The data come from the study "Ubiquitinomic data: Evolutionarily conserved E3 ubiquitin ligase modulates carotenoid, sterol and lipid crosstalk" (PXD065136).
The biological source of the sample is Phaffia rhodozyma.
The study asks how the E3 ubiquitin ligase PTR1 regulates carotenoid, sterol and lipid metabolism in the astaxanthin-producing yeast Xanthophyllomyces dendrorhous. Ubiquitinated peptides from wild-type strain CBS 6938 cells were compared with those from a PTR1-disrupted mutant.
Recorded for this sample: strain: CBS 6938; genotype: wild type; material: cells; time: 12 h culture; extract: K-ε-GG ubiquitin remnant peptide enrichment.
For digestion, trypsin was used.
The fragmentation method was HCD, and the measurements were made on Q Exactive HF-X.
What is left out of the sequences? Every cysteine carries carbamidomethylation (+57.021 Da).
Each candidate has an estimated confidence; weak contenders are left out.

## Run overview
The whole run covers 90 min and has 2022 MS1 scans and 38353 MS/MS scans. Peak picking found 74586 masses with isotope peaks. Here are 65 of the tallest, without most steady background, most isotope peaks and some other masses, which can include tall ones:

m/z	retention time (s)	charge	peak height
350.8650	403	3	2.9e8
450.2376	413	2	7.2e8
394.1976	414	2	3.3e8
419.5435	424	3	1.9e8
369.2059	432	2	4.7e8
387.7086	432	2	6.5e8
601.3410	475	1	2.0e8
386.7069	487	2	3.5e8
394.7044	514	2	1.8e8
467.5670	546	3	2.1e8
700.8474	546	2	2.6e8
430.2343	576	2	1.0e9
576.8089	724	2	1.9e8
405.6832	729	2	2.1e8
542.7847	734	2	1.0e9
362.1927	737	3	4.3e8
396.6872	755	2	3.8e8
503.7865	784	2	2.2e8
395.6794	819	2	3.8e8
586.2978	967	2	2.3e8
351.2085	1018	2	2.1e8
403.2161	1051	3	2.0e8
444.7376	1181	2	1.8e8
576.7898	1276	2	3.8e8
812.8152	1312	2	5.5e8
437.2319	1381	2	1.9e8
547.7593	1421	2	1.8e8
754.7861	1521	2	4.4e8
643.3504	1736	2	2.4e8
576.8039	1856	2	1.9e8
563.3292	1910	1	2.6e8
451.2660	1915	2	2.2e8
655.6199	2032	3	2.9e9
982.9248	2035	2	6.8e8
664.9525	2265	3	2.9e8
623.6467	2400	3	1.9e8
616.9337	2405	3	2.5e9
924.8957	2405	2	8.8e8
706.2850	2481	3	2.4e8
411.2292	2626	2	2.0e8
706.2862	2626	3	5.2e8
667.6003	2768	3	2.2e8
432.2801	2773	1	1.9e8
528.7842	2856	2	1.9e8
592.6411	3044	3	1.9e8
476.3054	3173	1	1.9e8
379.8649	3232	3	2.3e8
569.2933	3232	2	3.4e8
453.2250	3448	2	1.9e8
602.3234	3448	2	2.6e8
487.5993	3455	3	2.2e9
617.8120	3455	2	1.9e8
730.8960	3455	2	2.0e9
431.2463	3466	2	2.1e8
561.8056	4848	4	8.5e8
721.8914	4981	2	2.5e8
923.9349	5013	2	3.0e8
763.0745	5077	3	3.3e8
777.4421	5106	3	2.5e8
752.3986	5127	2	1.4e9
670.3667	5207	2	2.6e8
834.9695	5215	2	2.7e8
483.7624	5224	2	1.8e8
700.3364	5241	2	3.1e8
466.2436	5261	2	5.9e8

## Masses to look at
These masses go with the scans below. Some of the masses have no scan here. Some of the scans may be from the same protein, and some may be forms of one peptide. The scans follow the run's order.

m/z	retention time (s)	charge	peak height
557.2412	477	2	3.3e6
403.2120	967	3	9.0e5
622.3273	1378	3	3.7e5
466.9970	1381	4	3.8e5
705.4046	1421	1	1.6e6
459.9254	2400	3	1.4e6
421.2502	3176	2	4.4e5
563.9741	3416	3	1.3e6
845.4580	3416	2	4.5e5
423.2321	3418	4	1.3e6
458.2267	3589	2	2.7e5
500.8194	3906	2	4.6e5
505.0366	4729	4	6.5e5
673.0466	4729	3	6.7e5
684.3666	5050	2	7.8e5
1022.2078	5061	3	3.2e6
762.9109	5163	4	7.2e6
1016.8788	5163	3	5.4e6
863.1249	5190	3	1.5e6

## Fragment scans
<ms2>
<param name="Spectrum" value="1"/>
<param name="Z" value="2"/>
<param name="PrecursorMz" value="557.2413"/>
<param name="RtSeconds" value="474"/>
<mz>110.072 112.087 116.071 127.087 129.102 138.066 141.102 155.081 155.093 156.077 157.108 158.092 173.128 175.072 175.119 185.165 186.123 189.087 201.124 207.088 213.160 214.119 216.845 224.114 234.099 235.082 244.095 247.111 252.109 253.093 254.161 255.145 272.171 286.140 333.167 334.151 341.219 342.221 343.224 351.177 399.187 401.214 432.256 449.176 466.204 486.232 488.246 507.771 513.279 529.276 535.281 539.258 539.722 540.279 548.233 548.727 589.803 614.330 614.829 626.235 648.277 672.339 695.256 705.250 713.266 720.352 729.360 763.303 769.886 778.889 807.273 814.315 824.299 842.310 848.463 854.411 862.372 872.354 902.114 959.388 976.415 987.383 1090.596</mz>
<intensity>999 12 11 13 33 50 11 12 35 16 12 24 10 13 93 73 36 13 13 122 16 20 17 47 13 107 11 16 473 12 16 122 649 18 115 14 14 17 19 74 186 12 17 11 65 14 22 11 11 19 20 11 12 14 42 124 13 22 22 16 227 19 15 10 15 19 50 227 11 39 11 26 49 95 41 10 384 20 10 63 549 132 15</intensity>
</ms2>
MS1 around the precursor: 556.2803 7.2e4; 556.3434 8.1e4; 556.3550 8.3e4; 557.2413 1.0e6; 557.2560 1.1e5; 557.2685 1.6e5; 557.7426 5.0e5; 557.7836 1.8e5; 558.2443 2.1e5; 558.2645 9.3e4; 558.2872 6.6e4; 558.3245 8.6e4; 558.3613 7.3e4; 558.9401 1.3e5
Top candidate: HNVDCSEPR
Assignment confidence: 99%
What each peak is: 110.07 immonium H; 112.09 immonium R-NH3; 157.11 y1-H2O; 158.09 y1-NH3; 175.12 y1; 186.12 int NV-CO; 214.12 int NV; 224.11 a2; 234.10 b2-H2O; 235.08 b2-NH3; 252.11 b2; 254.16 y2-H2O; 255.15 y2-NH3; 272.17 y2; 333.17 b3-H2O; 334.15 b3-NH3; 351.18 b3; 401.21 y3; 449.18 b4-NH3; 466.20 b4; 488.25 y4; 548.23 precursor-H2O²⁺; 548.73 precursor-NH3²⁺; 626.24 b5; 648.28 y5; 695.26 b6-H2O; 713.27 b6; 763.30 y6; 814.32 a7; 824.30 b7-H2O; 842.31 b7; 862.37 y7; 959.39 y8-NH3; 976.42 y8

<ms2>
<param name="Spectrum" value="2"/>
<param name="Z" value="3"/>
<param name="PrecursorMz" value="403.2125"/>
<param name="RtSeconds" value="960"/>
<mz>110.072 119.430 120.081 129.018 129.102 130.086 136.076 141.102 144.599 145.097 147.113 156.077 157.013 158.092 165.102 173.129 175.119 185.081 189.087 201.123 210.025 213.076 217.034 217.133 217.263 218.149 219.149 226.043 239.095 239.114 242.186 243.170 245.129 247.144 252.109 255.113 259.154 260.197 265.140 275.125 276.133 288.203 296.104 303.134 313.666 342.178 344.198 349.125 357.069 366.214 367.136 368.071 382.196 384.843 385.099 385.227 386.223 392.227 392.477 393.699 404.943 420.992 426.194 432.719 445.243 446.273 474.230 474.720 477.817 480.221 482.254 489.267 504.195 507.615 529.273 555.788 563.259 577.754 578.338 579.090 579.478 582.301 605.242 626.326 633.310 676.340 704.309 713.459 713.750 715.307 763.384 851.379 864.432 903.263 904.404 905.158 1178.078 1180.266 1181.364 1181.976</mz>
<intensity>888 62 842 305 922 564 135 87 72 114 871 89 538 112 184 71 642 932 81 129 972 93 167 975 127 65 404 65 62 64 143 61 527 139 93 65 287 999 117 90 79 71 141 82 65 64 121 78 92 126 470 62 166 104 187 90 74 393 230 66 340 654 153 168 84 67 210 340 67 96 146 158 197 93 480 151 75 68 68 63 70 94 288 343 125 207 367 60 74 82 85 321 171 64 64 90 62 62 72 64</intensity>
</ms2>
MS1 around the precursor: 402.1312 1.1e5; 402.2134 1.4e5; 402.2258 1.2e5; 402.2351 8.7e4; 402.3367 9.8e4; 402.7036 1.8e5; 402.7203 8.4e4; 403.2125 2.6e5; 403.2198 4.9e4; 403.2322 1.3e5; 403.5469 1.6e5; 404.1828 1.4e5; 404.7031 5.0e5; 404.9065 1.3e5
Top candidate: PFVTHHNDLK
Assignment confidence: 99%
What each peak is: 110.07 immonium H; 120.08 immonium F; 129.10 y1-H2O; 130.09 y1-NH3; 147.11 y1; 217.13 a2; 242.19 y2-H2O; 243.17 y2-NH3; 245.13 b2; 260.20 y2; 313.67 y5²⁺; 344.20 b3; 367.14 int HND; 382.20 y6²⁺; 432.72 y7²⁺; 445.24 b4; 474.72 b8²⁺; 480.22 int HNDL; 482.25 y8²⁺; 489.27 y4; 504.20 int HHND; 555.79 y9²⁺; 582.30 b5; 626.33 y5; 763.38 y6; 864.43 y7

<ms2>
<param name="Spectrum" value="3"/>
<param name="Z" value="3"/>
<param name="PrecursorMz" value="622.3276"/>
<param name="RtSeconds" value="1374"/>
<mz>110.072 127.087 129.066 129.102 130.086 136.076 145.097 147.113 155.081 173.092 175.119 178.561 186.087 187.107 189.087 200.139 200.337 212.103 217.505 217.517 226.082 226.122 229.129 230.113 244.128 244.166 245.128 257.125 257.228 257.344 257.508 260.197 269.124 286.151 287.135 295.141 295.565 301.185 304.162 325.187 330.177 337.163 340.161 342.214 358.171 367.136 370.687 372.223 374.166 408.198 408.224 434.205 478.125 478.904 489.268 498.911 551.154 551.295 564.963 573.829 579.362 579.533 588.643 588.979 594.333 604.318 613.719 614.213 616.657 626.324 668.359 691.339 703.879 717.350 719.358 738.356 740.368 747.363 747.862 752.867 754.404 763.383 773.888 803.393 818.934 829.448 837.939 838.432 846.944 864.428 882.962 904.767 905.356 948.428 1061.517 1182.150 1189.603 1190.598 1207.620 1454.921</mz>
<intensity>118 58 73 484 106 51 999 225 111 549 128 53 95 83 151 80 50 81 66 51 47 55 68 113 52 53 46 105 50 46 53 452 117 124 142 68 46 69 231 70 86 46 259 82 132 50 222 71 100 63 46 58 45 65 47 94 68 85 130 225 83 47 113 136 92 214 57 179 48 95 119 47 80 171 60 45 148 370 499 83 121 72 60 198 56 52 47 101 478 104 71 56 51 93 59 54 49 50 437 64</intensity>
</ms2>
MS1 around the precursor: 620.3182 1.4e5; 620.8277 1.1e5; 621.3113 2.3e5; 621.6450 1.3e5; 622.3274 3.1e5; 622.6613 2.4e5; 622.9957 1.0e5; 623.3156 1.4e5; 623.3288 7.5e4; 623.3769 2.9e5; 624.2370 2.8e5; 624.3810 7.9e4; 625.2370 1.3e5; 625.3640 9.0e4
Relative to scan 2, the neutral mass is about 657.35 Da heavier. Recurring here: scan 2's y1, y2, y4, y5, y6 and y7. Shifted by that mass, divided by the ion's charge: scan 2's b8²⁺ to 803.39 (b16²⁺ here).
Top candidate: TAGGATAKPFVTHHNDLK
Assignment confidence: 99%
What each peak is: 110.07 immonium H; 129.07 int AG; 129.10 y1-H2O; 130.09 y1-NH3; 145.10 a2; 147.11 y1; 155.08 b2-H2O; 173.09 b2; 186.09 int AGG; 200.14 int AK; 212.10 b3-H2O; 230.11 b3; 244.13 int ATA; 245.13 int PF; 257.13 int AGGA; 260.20 y2; 269.12 b4-H2O; 287.14 b4; 301.19 int TAK; 330.18 a5; 340.16 b5-H2O; 358.17 b5; 367.14 int HND; 372.22 int ATAK; 489.27 y4; 564.96 y16³⁺; 588.64 y17³⁺; 588.98 y17³⁺ 13C; 604.32 y10²⁺; 616.66 precursor-NH3³⁺; 626.32 y5; 668.36 y11²⁺; 703.88 y12²⁺; 719.36 int PFVTHH; 754.40 y13²⁺; 763.38 y6; 803.39 b16²⁺; 837.94 y16-H2O²⁺; 838.43 y16-NH3²⁺; 846.94 y16²⁺; 864.43 y7; 1189.60 y10-H2O; 1190.60 y10-NH3; 1207.62 y10

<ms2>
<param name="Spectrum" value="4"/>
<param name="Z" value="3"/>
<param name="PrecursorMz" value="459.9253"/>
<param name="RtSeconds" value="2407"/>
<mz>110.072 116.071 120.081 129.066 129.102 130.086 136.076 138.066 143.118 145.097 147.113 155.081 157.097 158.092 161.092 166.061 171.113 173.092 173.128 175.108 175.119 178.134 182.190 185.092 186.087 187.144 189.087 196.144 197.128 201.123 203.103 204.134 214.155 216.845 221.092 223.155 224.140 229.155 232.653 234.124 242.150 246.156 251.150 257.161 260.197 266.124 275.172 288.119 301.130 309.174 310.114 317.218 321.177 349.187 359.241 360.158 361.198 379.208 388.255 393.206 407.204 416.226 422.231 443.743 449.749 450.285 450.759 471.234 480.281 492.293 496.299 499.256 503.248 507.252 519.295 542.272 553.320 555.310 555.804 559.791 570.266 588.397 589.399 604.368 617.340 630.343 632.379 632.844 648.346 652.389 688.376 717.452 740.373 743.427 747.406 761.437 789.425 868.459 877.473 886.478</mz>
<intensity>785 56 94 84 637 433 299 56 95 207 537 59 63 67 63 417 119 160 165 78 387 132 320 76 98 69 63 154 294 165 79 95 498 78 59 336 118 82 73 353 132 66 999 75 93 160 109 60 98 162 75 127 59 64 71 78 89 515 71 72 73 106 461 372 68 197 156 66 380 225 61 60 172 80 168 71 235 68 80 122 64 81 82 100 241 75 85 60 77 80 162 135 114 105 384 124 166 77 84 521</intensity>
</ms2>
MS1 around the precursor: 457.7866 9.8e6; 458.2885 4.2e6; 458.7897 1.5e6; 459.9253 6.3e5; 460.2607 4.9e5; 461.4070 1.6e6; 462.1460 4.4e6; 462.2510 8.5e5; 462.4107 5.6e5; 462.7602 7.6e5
Top candidate: LHQLPTAHYGLK
Assignment confidence: 99%
What each peak is: 110.07 immonium H; 129.10 y1-H2O; 130.09 y1-NH3; 136.08 immonium Y; 143.12 int GL-CO; 145.10 int TA-CO; 147.11 y1; 155.08 int TA-H2O; 171.11 int GL; 173.09 int TA; 214.16 int QL-CO; 221.09 int YG; 223.16 a2; 242.15 int QL; 251.15 b2; 260.20 y2; 266.12 int HQ; 301.13 int HY; 309.17 y5²⁺; 317.22 y3; 361.20 b3-H2O; 379.21 b3; 407.20 int PTAH; 422.23 y11³⁺; 443.74 y8²⁺; 449.75 b8²⁺; 471.23 int HYGL; 480.28 y4; 492.29 b4; 555.31 y10-H2O²⁺; 555.80 y10-NH3²⁺; 559.79 b10²⁺; 570.27 int PTAHY; 617.34 y5; 632.84 y11²⁺; 688.38 y6; 761.44 b7; 789.43 y7; 886.48 y8

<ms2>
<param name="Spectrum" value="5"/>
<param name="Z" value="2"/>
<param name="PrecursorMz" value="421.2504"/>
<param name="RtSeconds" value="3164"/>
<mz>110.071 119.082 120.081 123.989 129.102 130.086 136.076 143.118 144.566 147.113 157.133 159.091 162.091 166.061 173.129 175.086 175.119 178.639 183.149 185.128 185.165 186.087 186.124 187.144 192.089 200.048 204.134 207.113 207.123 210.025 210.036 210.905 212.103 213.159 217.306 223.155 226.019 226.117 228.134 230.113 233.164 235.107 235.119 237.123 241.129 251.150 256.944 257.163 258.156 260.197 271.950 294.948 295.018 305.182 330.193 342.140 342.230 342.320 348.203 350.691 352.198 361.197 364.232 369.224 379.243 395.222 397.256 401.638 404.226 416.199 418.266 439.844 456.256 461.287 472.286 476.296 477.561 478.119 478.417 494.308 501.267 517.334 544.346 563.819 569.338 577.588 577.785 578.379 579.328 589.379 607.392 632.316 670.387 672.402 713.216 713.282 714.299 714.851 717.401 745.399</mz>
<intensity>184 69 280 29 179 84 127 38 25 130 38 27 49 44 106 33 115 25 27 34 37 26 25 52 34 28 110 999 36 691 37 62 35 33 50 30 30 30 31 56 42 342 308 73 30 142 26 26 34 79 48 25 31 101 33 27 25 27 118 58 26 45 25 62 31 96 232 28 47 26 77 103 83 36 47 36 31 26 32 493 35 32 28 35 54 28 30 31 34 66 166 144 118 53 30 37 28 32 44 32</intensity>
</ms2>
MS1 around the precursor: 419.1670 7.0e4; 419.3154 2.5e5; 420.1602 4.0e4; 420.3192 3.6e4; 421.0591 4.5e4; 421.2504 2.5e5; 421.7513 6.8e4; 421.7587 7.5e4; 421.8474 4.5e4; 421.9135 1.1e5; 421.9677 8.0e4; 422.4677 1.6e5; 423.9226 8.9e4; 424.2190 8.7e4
Top candidate: SFLPHLK
Assignment confidence: 99%
What each peak is: 110.07 immonium H; 120.08 immonium F; 129.10 y1-H2O; 130.09 y1-NH3; 147.11 y1; 207.11 a2; 235.11 b2; 260.20 y2; 348.20 int LPH; 369.22 y6-NH3²⁺; 379.24 y3-H2O; 397.26 y3; 461.29 int LPHL; 476.30 y4-H2O; 494.31 y4; 607.39 y5

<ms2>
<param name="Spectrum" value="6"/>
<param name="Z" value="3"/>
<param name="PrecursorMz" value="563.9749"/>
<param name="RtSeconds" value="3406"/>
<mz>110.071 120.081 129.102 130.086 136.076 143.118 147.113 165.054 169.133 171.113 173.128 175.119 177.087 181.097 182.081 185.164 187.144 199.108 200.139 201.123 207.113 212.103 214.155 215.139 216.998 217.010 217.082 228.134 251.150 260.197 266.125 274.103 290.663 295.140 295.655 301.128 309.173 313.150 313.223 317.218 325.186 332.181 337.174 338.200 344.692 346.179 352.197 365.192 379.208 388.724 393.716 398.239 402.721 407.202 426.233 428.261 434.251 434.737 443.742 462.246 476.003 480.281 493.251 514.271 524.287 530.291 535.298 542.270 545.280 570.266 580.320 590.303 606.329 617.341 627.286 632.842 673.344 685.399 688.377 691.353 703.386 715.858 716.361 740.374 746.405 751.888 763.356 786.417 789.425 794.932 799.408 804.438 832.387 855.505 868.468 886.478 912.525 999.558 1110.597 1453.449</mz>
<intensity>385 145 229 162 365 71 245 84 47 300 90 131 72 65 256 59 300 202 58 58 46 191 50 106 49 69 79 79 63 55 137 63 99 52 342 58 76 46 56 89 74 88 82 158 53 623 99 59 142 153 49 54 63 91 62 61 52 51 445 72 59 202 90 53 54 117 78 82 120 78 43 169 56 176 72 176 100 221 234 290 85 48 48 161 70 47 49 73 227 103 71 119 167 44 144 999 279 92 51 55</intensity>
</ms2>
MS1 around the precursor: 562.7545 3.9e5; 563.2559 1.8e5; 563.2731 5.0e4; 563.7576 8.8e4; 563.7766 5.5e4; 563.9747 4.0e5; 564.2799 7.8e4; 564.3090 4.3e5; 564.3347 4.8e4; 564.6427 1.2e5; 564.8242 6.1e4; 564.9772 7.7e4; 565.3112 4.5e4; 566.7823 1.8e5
Relative to scan 4, this peptide measures about 312.15 Da heavier. Shared peaks include that scan's y4, y5, y5²⁺, y6, y7, y8, y8²⁺ and y11²⁺. Moved by the same mass, divided by the ion's charge: that scan's b3 to 691.35 (b6 here), b4 to 804.44 (b7 here), b10²⁺ to 715.86 (b13²⁺ here).
Top candidate: TPNLHQLPTAHYGLK
Assignment confidence: 99%
What each peak is: 110.07 immonium H; 129.10 y1-H2O; 130.09 y1-NH3; 136.08 immonium Y; 147.11 y1; 171.11 a2; 181.10 b2-H2O; 199.11 b2; 200.14 int NL-CO; 212.10 int PN; 228.13 int NL; 251.15 int LH; 260.20 y2; 266.13 int HQ; 295.14 b3-H2O; 301.13 int HY; 309.17 y5²⁺; 313.15 b3; 317.22 y3; 325.19 int PNL; 337.17 b6-H2O²⁺; 344.69 y6²⁺; 346.18 b6²⁺; 365.19 int NLH; 379.21 int LHQ; 393.72 b7-H2O²⁺; 398.24 a4; 402.72 b7²⁺; 407.20 int PTAH; 426.23 b4; 434.74 y8-H2O²⁺; 443.74 y8²⁺; 462.25 int PNLH; 480.28 y4; 493.25 int NLHQ; 530.29 y14³⁺; 545.28 b5-H2O; 570.27 int PTAHY; 590.30 int PNLHQ; 617.34 y5; 627.29 int PTAHYG; 632.84 y11²⁺; 673.34 b6-H2O; 688.38 y6; 691.35 b6; 703.39 int PNLHQL; 715.86 b13²⁺; 716.36 b13²⁺ 13C; 746.41 y13²⁺; 786.42 b7-H2O; 789.43 y7; 794.93 y14²⁺; 804.44 b7; 868.47 y8-H2O; 886.48 y8; 999.56 y9; 1110.60 y10-NH3

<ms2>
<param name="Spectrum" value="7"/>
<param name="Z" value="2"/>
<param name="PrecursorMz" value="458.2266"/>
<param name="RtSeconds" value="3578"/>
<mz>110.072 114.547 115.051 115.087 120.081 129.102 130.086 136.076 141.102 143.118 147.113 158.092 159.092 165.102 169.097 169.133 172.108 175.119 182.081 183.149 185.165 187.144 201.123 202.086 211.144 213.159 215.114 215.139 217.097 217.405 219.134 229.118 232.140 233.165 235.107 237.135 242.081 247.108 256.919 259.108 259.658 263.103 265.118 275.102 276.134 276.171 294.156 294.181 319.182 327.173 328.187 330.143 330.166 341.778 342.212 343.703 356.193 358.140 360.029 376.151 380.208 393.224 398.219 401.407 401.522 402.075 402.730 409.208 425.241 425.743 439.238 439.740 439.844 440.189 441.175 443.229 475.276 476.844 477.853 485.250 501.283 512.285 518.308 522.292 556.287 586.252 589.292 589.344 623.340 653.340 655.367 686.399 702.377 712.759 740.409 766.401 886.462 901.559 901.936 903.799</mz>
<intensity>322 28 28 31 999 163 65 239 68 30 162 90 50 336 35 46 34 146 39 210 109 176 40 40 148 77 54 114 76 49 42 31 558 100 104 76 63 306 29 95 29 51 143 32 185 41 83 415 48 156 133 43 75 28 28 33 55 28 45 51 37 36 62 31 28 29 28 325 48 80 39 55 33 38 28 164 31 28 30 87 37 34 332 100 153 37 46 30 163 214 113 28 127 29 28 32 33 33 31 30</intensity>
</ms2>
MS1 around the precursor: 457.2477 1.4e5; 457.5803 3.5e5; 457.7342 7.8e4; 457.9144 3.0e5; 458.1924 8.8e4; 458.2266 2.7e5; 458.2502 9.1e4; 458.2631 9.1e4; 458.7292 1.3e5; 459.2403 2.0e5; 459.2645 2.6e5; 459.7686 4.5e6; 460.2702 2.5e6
Top candidate: EYTIDFK
Assignment confidence: 90%
What each peak is: 120.08 immonium F; 129.10 y1-H2O; 130.09 y1-NH3; 136.08 immonium Y; 147.11 y1; 265.12 a2; 275.10 b2-H2O; 276.17 y2-H2O; 294.18 y2; 330.17 int TID; 376.15 b3-H2O; 409.21 y3; 522.29 y4; 623.34 y5

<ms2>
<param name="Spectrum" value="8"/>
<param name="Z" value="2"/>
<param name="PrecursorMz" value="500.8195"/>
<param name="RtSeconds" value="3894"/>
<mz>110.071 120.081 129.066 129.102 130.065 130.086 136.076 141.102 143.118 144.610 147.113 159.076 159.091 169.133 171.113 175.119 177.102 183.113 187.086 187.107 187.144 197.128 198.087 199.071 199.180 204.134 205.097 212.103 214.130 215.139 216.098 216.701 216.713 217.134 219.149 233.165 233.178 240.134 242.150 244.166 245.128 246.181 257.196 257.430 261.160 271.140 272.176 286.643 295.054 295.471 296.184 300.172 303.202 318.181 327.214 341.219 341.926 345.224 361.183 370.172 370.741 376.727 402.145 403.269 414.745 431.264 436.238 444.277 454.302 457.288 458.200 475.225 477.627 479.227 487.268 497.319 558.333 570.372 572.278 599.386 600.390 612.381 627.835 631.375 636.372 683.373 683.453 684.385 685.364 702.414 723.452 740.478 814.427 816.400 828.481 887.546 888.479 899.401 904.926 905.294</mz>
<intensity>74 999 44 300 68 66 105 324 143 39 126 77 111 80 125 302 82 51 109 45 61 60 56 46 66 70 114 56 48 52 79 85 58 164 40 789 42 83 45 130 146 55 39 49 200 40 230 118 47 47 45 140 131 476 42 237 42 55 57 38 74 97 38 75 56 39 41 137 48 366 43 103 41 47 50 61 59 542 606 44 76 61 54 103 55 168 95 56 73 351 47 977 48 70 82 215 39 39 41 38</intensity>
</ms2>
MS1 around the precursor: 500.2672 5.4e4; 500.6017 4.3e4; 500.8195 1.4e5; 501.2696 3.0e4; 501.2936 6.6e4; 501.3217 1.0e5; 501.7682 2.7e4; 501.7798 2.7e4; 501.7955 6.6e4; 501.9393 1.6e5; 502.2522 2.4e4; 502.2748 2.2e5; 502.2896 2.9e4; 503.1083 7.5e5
Top candidate: LFGLLGRPK
Assignment confidence: 99%
What each peak is: 120.08 immonium F; 129.10 y1-H2O; 130.09 y1-NH3; 143.12 int GL-CO; 147.11 y1; 171.11 int GL; 177.10 int FG-CO; 205.10 int FG; 214.13 int GR; 233.17 a2; 244.17 y2; 261.16 b2; 300.17 b3-H2O; 318.18 b3; 327.21 int LGR; 341.22 int GLLG; 370.74 y7²⁺; 403.27 a4; 431.26 b4; 444.28 y8²⁺; 457.29 y4; 570.37 y5; 683.45 y6; 723.45 y7-NH3; 740.48 y7; 887.55 y8

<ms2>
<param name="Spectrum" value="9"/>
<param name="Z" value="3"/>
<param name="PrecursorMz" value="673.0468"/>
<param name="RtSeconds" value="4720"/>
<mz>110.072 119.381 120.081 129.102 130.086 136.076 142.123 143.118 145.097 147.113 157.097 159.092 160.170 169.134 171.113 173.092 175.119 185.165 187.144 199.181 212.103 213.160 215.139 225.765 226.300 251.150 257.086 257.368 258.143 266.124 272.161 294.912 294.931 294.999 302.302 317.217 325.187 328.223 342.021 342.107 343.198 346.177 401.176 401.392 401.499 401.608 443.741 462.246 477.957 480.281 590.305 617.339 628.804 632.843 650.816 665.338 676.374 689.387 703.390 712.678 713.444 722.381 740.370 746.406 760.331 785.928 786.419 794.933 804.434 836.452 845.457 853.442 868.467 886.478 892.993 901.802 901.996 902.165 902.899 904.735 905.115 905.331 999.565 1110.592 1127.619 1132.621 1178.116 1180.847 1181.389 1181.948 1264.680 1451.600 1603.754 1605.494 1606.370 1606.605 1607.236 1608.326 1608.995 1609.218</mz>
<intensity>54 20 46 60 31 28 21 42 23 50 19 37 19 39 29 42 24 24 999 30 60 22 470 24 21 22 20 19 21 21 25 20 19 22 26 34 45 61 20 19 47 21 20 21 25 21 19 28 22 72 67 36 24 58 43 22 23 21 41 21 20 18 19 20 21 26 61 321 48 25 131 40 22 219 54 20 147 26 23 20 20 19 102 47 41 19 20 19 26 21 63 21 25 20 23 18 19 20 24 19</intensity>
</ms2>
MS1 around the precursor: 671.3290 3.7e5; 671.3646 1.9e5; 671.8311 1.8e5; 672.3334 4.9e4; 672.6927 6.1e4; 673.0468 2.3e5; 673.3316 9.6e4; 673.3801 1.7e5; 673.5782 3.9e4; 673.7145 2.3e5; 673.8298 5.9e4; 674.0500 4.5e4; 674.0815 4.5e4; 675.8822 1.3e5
Relative to scan 6, the neutral mass is about 327.22 Da heavier. Shared peaks include that scan's y4, y5, y8, y8²⁺, y9, y11²⁺, y13²⁺ and y14²⁺.
Top candidate: TLLTPNLHQLPTAHYGLK
Assignment confidence: 99%
What each peak is: 110.07 immonium H; 129.10 y1-H2O; 130.09 y1-NH3; 136.08 immonium Y; 143.12 int GL-CO; 145.10 int TA-CO; 147.11 y1; 171.11 int GL; 173.09 int TA; 187.14 a2; 212.10 int PN; 215.14 b2; 251.15 int LH; 266.12 int HQ; 317.22 y3; 325.19 int PNL; 328.22 b3; 443.74 y8²⁺; 462.25 int PNLH; 480.28 y4; 590.31 int PNLHQ; 617.34 y5; 632.84 y11²⁺; 689.39 y12²⁺; 703.39 int PNLHQL; 746.41 y13²⁺; 785.93 y14-H2O²⁺; 786.42 y14-NH3²⁺; 794.93 y14²⁺; 836.45 y15-H2O²⁺; 845.46 y15²⁺; 868.47 y8-H2O; 886.48 y8; 892.99 y16-H2O²⁺; 902.00 y16²⁺; 999.57 y9; 1110.59 y10-NH3; 1127.62 y10; 1264.68 y11

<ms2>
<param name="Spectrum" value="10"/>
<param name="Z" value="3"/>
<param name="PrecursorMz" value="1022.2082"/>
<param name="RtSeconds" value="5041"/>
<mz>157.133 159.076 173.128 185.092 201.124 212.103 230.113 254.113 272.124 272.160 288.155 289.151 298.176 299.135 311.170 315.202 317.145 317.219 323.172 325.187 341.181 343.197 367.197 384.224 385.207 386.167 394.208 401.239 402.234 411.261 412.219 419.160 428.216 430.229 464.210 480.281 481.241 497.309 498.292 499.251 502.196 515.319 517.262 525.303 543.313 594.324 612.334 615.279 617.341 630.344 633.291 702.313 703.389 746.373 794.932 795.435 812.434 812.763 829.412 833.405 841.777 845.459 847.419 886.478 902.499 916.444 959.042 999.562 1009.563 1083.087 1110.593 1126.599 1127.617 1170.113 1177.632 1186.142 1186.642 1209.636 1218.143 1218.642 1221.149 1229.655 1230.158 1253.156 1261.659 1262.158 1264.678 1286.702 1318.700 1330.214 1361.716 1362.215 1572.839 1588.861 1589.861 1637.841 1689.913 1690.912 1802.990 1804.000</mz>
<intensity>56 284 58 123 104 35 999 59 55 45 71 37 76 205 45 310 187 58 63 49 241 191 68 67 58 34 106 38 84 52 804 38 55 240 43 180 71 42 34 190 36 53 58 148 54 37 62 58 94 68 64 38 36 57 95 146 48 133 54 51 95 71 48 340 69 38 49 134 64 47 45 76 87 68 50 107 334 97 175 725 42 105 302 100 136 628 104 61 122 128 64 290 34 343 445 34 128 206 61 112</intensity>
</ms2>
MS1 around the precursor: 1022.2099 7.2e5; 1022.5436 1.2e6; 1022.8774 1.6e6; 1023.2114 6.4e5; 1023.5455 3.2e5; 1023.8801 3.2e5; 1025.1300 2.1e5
Against scan 9, the neutral mass is about 1047.48 Da heavier. The peaks in common include that scan's y4, y5, y8, y9, y10, y11, y14²⁺ and y15²⁺.
Top candidate: TGAISISPSSM(ox)TLLTPNLHQLPTAHYGLK
Assignment confidence: 99%
What each peak is: 159.08 b2; 173.13 int IS-CO; 185.09 int SP; 201.12 int IS; 212.10 b3-H2O; 230.11 b3; 254.11 int SPS-H2O; 272.12 int SPS; 272.16 int AIS; 288.16 int SIS; 298.18 int ISP; 315.20 a4; 317.22 y3; 325.19 b4-H2O; 343.20 b4; 385.21 int SISP; 401.24 int ISIS; 402.23 a5; 412.22 b5-H2O; 419.16 int PSSM(ox); 430.23 b5; 480.28 y4; 515.32 a6; 525.30 b6-H2O; 543.31 b6; 612.33 b7-H2O; 617.34 y5; 630.34 b7; 633.29 int PSSM(ox)TL; 703.39 int PNLHQL; 794.93 y14²⁺; 795.44 y14²⁺ 13C; 845.46 y15²⁺; 886.48 y8; 999.56 y9; 1110.59 y10-NH3; 1127.62 y10; 1186.14 y22-CH4SO²⁺; 1209.64 y22-NH3²⁺; 1218.14 y22²⁺; 1229.66 y23-CH4SO²⁺; 1230.16 y23-CH4SO²⁺ 13C; 1261.66 y23²⁺; 1264.68 y11; 1361.72 y25²⁺; 1588.86 y14; 1589.86 y14 13C; 1689.91 y15; 1690.91 y15 13C; 1802.99 y16; 1804.00 y16 13C

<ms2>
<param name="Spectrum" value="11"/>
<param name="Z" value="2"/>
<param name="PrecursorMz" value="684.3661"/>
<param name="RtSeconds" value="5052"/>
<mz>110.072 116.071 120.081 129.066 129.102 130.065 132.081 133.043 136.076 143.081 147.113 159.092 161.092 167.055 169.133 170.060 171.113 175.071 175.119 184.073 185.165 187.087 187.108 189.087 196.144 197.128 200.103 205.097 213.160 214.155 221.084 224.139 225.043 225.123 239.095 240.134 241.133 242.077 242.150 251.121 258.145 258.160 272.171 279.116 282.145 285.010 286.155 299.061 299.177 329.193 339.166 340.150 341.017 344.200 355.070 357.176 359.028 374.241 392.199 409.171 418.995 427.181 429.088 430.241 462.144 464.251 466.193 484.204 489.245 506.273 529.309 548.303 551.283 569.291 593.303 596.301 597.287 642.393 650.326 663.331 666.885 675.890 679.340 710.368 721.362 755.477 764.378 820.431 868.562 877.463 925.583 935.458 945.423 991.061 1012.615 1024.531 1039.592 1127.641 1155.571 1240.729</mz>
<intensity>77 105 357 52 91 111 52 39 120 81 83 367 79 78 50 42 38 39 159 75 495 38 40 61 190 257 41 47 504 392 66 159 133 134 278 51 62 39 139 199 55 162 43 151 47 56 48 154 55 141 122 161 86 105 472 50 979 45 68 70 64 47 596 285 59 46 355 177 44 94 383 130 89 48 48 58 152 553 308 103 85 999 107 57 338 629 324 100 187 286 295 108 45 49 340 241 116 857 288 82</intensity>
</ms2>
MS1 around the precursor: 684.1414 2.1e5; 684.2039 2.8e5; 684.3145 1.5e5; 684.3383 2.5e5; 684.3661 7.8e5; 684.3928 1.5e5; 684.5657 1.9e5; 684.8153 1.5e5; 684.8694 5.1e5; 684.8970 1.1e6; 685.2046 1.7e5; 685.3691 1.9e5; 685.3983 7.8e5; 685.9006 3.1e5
Top candidate: LVMFLTDSSNIK
Assignment confidence: 99%
What each peak is: 120.08 immonium F; 129.10 y1-H2O; 147.11 y1; 185.17 a2; 213.16 b2; 344.20 b3; 374.24 y3; 548.30 y5; 663.33 y6; 764.38 y7; 820.43 b7; 877.46 y8; 1024.53 y9; 1155.57 y10
Another precursor seems to contribute: QLDSGLLLVTGPR (2+, m/z 684.90): 175.12 y1; 242.15 b2; 272.17 y2; 329.19 y3; 357.18 b3; 430.24 y4; 529.31 y5; 642.39 y6; 755.48 y7; 868.56 y8; 925.58 y9; 1012.62 y10; 1127.64 y11; 1240.73 y12

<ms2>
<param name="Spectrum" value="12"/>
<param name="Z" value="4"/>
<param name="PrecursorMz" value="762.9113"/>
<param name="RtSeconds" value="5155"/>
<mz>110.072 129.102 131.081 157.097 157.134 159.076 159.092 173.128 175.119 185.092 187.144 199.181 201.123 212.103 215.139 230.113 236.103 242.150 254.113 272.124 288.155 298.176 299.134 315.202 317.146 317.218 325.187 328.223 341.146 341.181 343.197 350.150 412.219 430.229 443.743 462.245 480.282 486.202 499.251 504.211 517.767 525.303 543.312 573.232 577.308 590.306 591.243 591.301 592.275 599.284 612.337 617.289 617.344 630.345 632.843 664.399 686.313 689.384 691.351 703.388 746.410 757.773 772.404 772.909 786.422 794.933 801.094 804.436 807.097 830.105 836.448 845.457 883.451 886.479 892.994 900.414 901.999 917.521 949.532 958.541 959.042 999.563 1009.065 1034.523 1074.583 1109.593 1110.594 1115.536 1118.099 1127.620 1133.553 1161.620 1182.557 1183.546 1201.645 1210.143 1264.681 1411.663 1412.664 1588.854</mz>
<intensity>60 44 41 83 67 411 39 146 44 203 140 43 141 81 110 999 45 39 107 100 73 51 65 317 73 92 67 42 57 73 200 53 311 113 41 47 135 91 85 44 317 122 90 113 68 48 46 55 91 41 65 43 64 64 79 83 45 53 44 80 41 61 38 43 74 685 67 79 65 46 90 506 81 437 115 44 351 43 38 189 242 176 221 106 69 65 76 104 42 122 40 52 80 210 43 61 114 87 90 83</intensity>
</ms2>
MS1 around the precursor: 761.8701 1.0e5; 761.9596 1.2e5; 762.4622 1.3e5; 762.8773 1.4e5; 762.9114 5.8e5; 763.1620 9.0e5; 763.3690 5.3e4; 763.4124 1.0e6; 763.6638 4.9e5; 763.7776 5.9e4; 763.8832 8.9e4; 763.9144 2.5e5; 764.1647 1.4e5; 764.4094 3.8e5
Compared with scan 10, this peptide measures about 15.99 Da lighter. The peaks in common include that scan's y5, y8, y9, y10, y11, y14, y14²⁺ and y15²⁺. Shifted by that mass, divided by the ion's charge: that scan's y22²⁺ to 1210.14.
Top candidate: TGAISISPSSMTLLTPNLHQLPTAHYGLK
Assignment confidence: 99%
What each peak is: 110.07 immonium H; 129.10 y1-H2O; 131.08 a2; 157.10 int SP-CO; 159.08 b2; 173.13 int IS-CO; 185.09 int SP; 187.14 int TL-CO; 201.12 int IS; 212.10 b3-H2O; 215.14 int TL; 230.11 b3; 242.15 int QL; 254.11 int SPS-H2O; 272.12 int SPS; 288.16 int SIS; 298.18 int ISP; 315.20 a4; 317.22 y3; 325.19 b4-H2O; 328.22 int TLL; 343.20 b4; 412.22 b5-H2O; 430.23 b5; 443.74 y8²⁺; 462.25 int PNLH; 480.28 y4; 504.21 int PSSMT; 525.30 b6-H2O; 543.31 b6; 590.31 int PNLHQ; 612.34 b7-H2O; 617.34 y5; 630.35 b7; 632.84 y11²⁺; 689.38 y12²⁺; 703.39 int PNLHQL; 746.41 y13²⁺; 772.40 y7-NH3; 786.42 y14-NH3²⁺; 794.93 y14²⁺; 807.10 y22³⁺; 836.45 y15-H2O²⁺; 845.46 y15²⁺; 883.45 b10-H2O; 886.48 y8; 892.99 y16-H2O²⁺; 902.00 y16²⁺; 949.53 y17-H2O²⁺; 958.54 y17²⁺; 959.04 y17²⁺ 13C; 999.56 y9; 1009.07 y18²⁺; 1074.58 y19²⁺; 1110.59 y10-NH3; 1115.54 b12-H2O; 1118.10 y20²⁺; 1127.62 y10; 1133.55 b12; 1161.62 y21²⁺; 1210.14 y22²⁺; 1264.68 y11; 1588.85 y14

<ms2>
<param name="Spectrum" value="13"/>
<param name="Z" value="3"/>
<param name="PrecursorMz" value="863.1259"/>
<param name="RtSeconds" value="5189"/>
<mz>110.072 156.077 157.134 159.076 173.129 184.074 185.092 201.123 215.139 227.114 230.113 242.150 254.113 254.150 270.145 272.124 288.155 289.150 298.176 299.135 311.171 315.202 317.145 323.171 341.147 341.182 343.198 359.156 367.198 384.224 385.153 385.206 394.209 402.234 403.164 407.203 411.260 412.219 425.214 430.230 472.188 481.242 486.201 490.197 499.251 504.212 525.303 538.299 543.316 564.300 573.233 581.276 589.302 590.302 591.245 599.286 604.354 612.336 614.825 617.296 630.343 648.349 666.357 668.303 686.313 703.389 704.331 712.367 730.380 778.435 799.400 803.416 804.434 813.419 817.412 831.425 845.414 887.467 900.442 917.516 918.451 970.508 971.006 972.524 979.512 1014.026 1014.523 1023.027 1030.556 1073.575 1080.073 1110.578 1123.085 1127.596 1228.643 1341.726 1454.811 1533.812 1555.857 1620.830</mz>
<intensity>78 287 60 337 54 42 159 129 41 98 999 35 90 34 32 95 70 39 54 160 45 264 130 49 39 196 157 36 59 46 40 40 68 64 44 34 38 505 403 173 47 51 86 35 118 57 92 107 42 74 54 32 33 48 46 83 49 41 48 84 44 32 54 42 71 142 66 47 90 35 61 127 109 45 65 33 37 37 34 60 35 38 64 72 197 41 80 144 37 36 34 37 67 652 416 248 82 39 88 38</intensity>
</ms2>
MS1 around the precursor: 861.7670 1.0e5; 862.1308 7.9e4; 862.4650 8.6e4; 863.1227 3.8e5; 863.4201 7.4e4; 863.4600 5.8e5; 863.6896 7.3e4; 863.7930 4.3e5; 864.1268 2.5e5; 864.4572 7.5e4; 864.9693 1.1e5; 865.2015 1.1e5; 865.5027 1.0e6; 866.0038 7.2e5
Relative to scan 12, the neutral mass is about 461.26 Da lighter. The peaks in common include that scan's b2, b3, b4, b5, b6 and b7. Moved by the same mass: scan 12's y8 to 425.21 (y4 here), y9 to 538.30 (y5 here), y10 to 666.36 (y6 here), y11 to 803.42 (y7 here), y14 to 1127.60 (y10 here).
Top candidate: TGAISISPSSMTLLTPNLHQLPTAH
Assignment confidence: 99%
What each peak is: 110.07 immonium H; 156.08 y1; 159.08 b2; 173.13 int IS-CO; 185.09 int SP; 201.12 int IS; 215.14 int TL; 227.11 y2; 230.11 b3; 242.15 int QL; 254.11 int SPS-H2O; 270.15 int PTA; 272.12 int SPS; 288.16 int SIS; 298.18 int ISP; 315.20 a4; 343.20 b4; 359.16 int SPSS; 385.21 int SISP; 402.23 a5; 403.16 int PSSM; 407.20 y4-H2O; 412.22 b5-H2O; 425.21 y4; 430.23 b5; 504.21 int PSSMT; 525.30 b6-H2O; 538.30 y5; 543.32 b6; 564.30 y10²⁺; 590.30 int PNLHQ; 612.34 b7-H2O; 614.83 y11²⁺; 617.30 int PSSMTL; 630.34 b7; 648.35 y6-H2O; 666.36 y6; 703.39 int PNLHQL; 778.44 y14²⁺; 803.42 y7; 887.47 y16²⁺; 970.51 y18-H2O²⁺; 971.01 y18-NH3²⁺; 979.51 y18²⁺; 1014.03 y19-H2O²⁺; 1014.52 y19-NH3²⁺; 1023.03 y19²⁺; 1110.58 y10-NH3; 1123.09 y21²⁺; 1127.60 y10; 1228.64 y11; 1341.73 y12; 1454.81 y13; 1555.86 y14

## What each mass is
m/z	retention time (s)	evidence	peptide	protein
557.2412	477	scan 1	HNVDCSEPR	Lysine--tRNA ligase (A0A0F7SKV8)
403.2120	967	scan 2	PFVTHHNDLK	Lysine--tRNA ligase (A0A0F7SKV8)
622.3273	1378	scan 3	TAGGATAKPFVTHHNDLK	Lysine--tRNA ligase (A0A0F7SKV8)
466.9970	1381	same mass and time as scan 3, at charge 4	TAGGATAKPFVTHHNDLK	Lysine--tRNA ligase (A0A0F7SKV8)
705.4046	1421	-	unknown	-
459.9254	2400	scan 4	LHQLPTAHYGLK	Lysine--tRNA ligase (A0A0F7SKV8)
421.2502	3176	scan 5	SFLPHLK	Predicted hydrolase (HAD superfamily) (A0A0F7SRZ9)
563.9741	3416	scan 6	TPNLHQLPTAHYGLK	Lysine--tRNA ligase (A0A0F7SKV8)
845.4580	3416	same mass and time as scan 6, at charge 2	TPNLHQLPTAHYGLK	Lysine--tRNA ligase (A0A0F7SKV8)
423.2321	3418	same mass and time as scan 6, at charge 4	TPNLHQLPTAHYGLK	Lysine--tRNA ligase (A0A0F7SKV8)
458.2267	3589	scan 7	EYTIDFK	Lysine--tRNA ligase (A0A0F7SKV8)
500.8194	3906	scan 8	LFGLLGRPK	Predicted hydrolase (HAD superfamily) (A0A0F7SRZ9)
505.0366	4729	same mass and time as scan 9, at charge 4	TLLTPNLHQLPTAHYGLK	Lysine--tRNA ligase (A0A0F7SKV8)
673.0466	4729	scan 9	TLLTPNLHQLPTAHYGLK	Lysine--tRNA ligase (A0A0F7SKV8)
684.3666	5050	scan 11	LVMFLTDSSNIK	Lysine--tRNA ligase (A0A0F7SKV8)
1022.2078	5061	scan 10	TGAISISPSSM(ox)TLLTPNLHQLPTAHYGLK	Lysine--tRNA ligase (A0A0F7SKV8)
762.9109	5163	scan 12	TGAISISPSSMTLLTPNLHQLPTAHYGLK	Lysine--tRNA ligase (A0A0F7SKV8)
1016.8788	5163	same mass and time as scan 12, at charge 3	TGAISISPSSMTLLTPNLHQLPTAHYGLK	Lysine--tRNA ligase (A0A0F7SKV8)
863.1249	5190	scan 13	TGAISISPSSMTLLTPNLHQLPTAH	Lysine--tRNA ligase (A0A0F7SKV8)

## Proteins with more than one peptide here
- Scans 1, 2, 3, 4, 6, 7, 9, 10, 11, 12 and 13: 10 peptides of Lysine--tRNA ligase (A0A0F7SKV8, Phaffia rhodozyma). These scans cover residues 190-218, 271-288, 382-388, 430-438 and 554-565 of its 596 residues.
- Scans 5 and 8: 2 peptides of Predicted hydrolase (HAD superfamily) (A0A0F7SRZ9, Phaffia rhodozyma). These scans cover residues 30-45 of its 425 residues.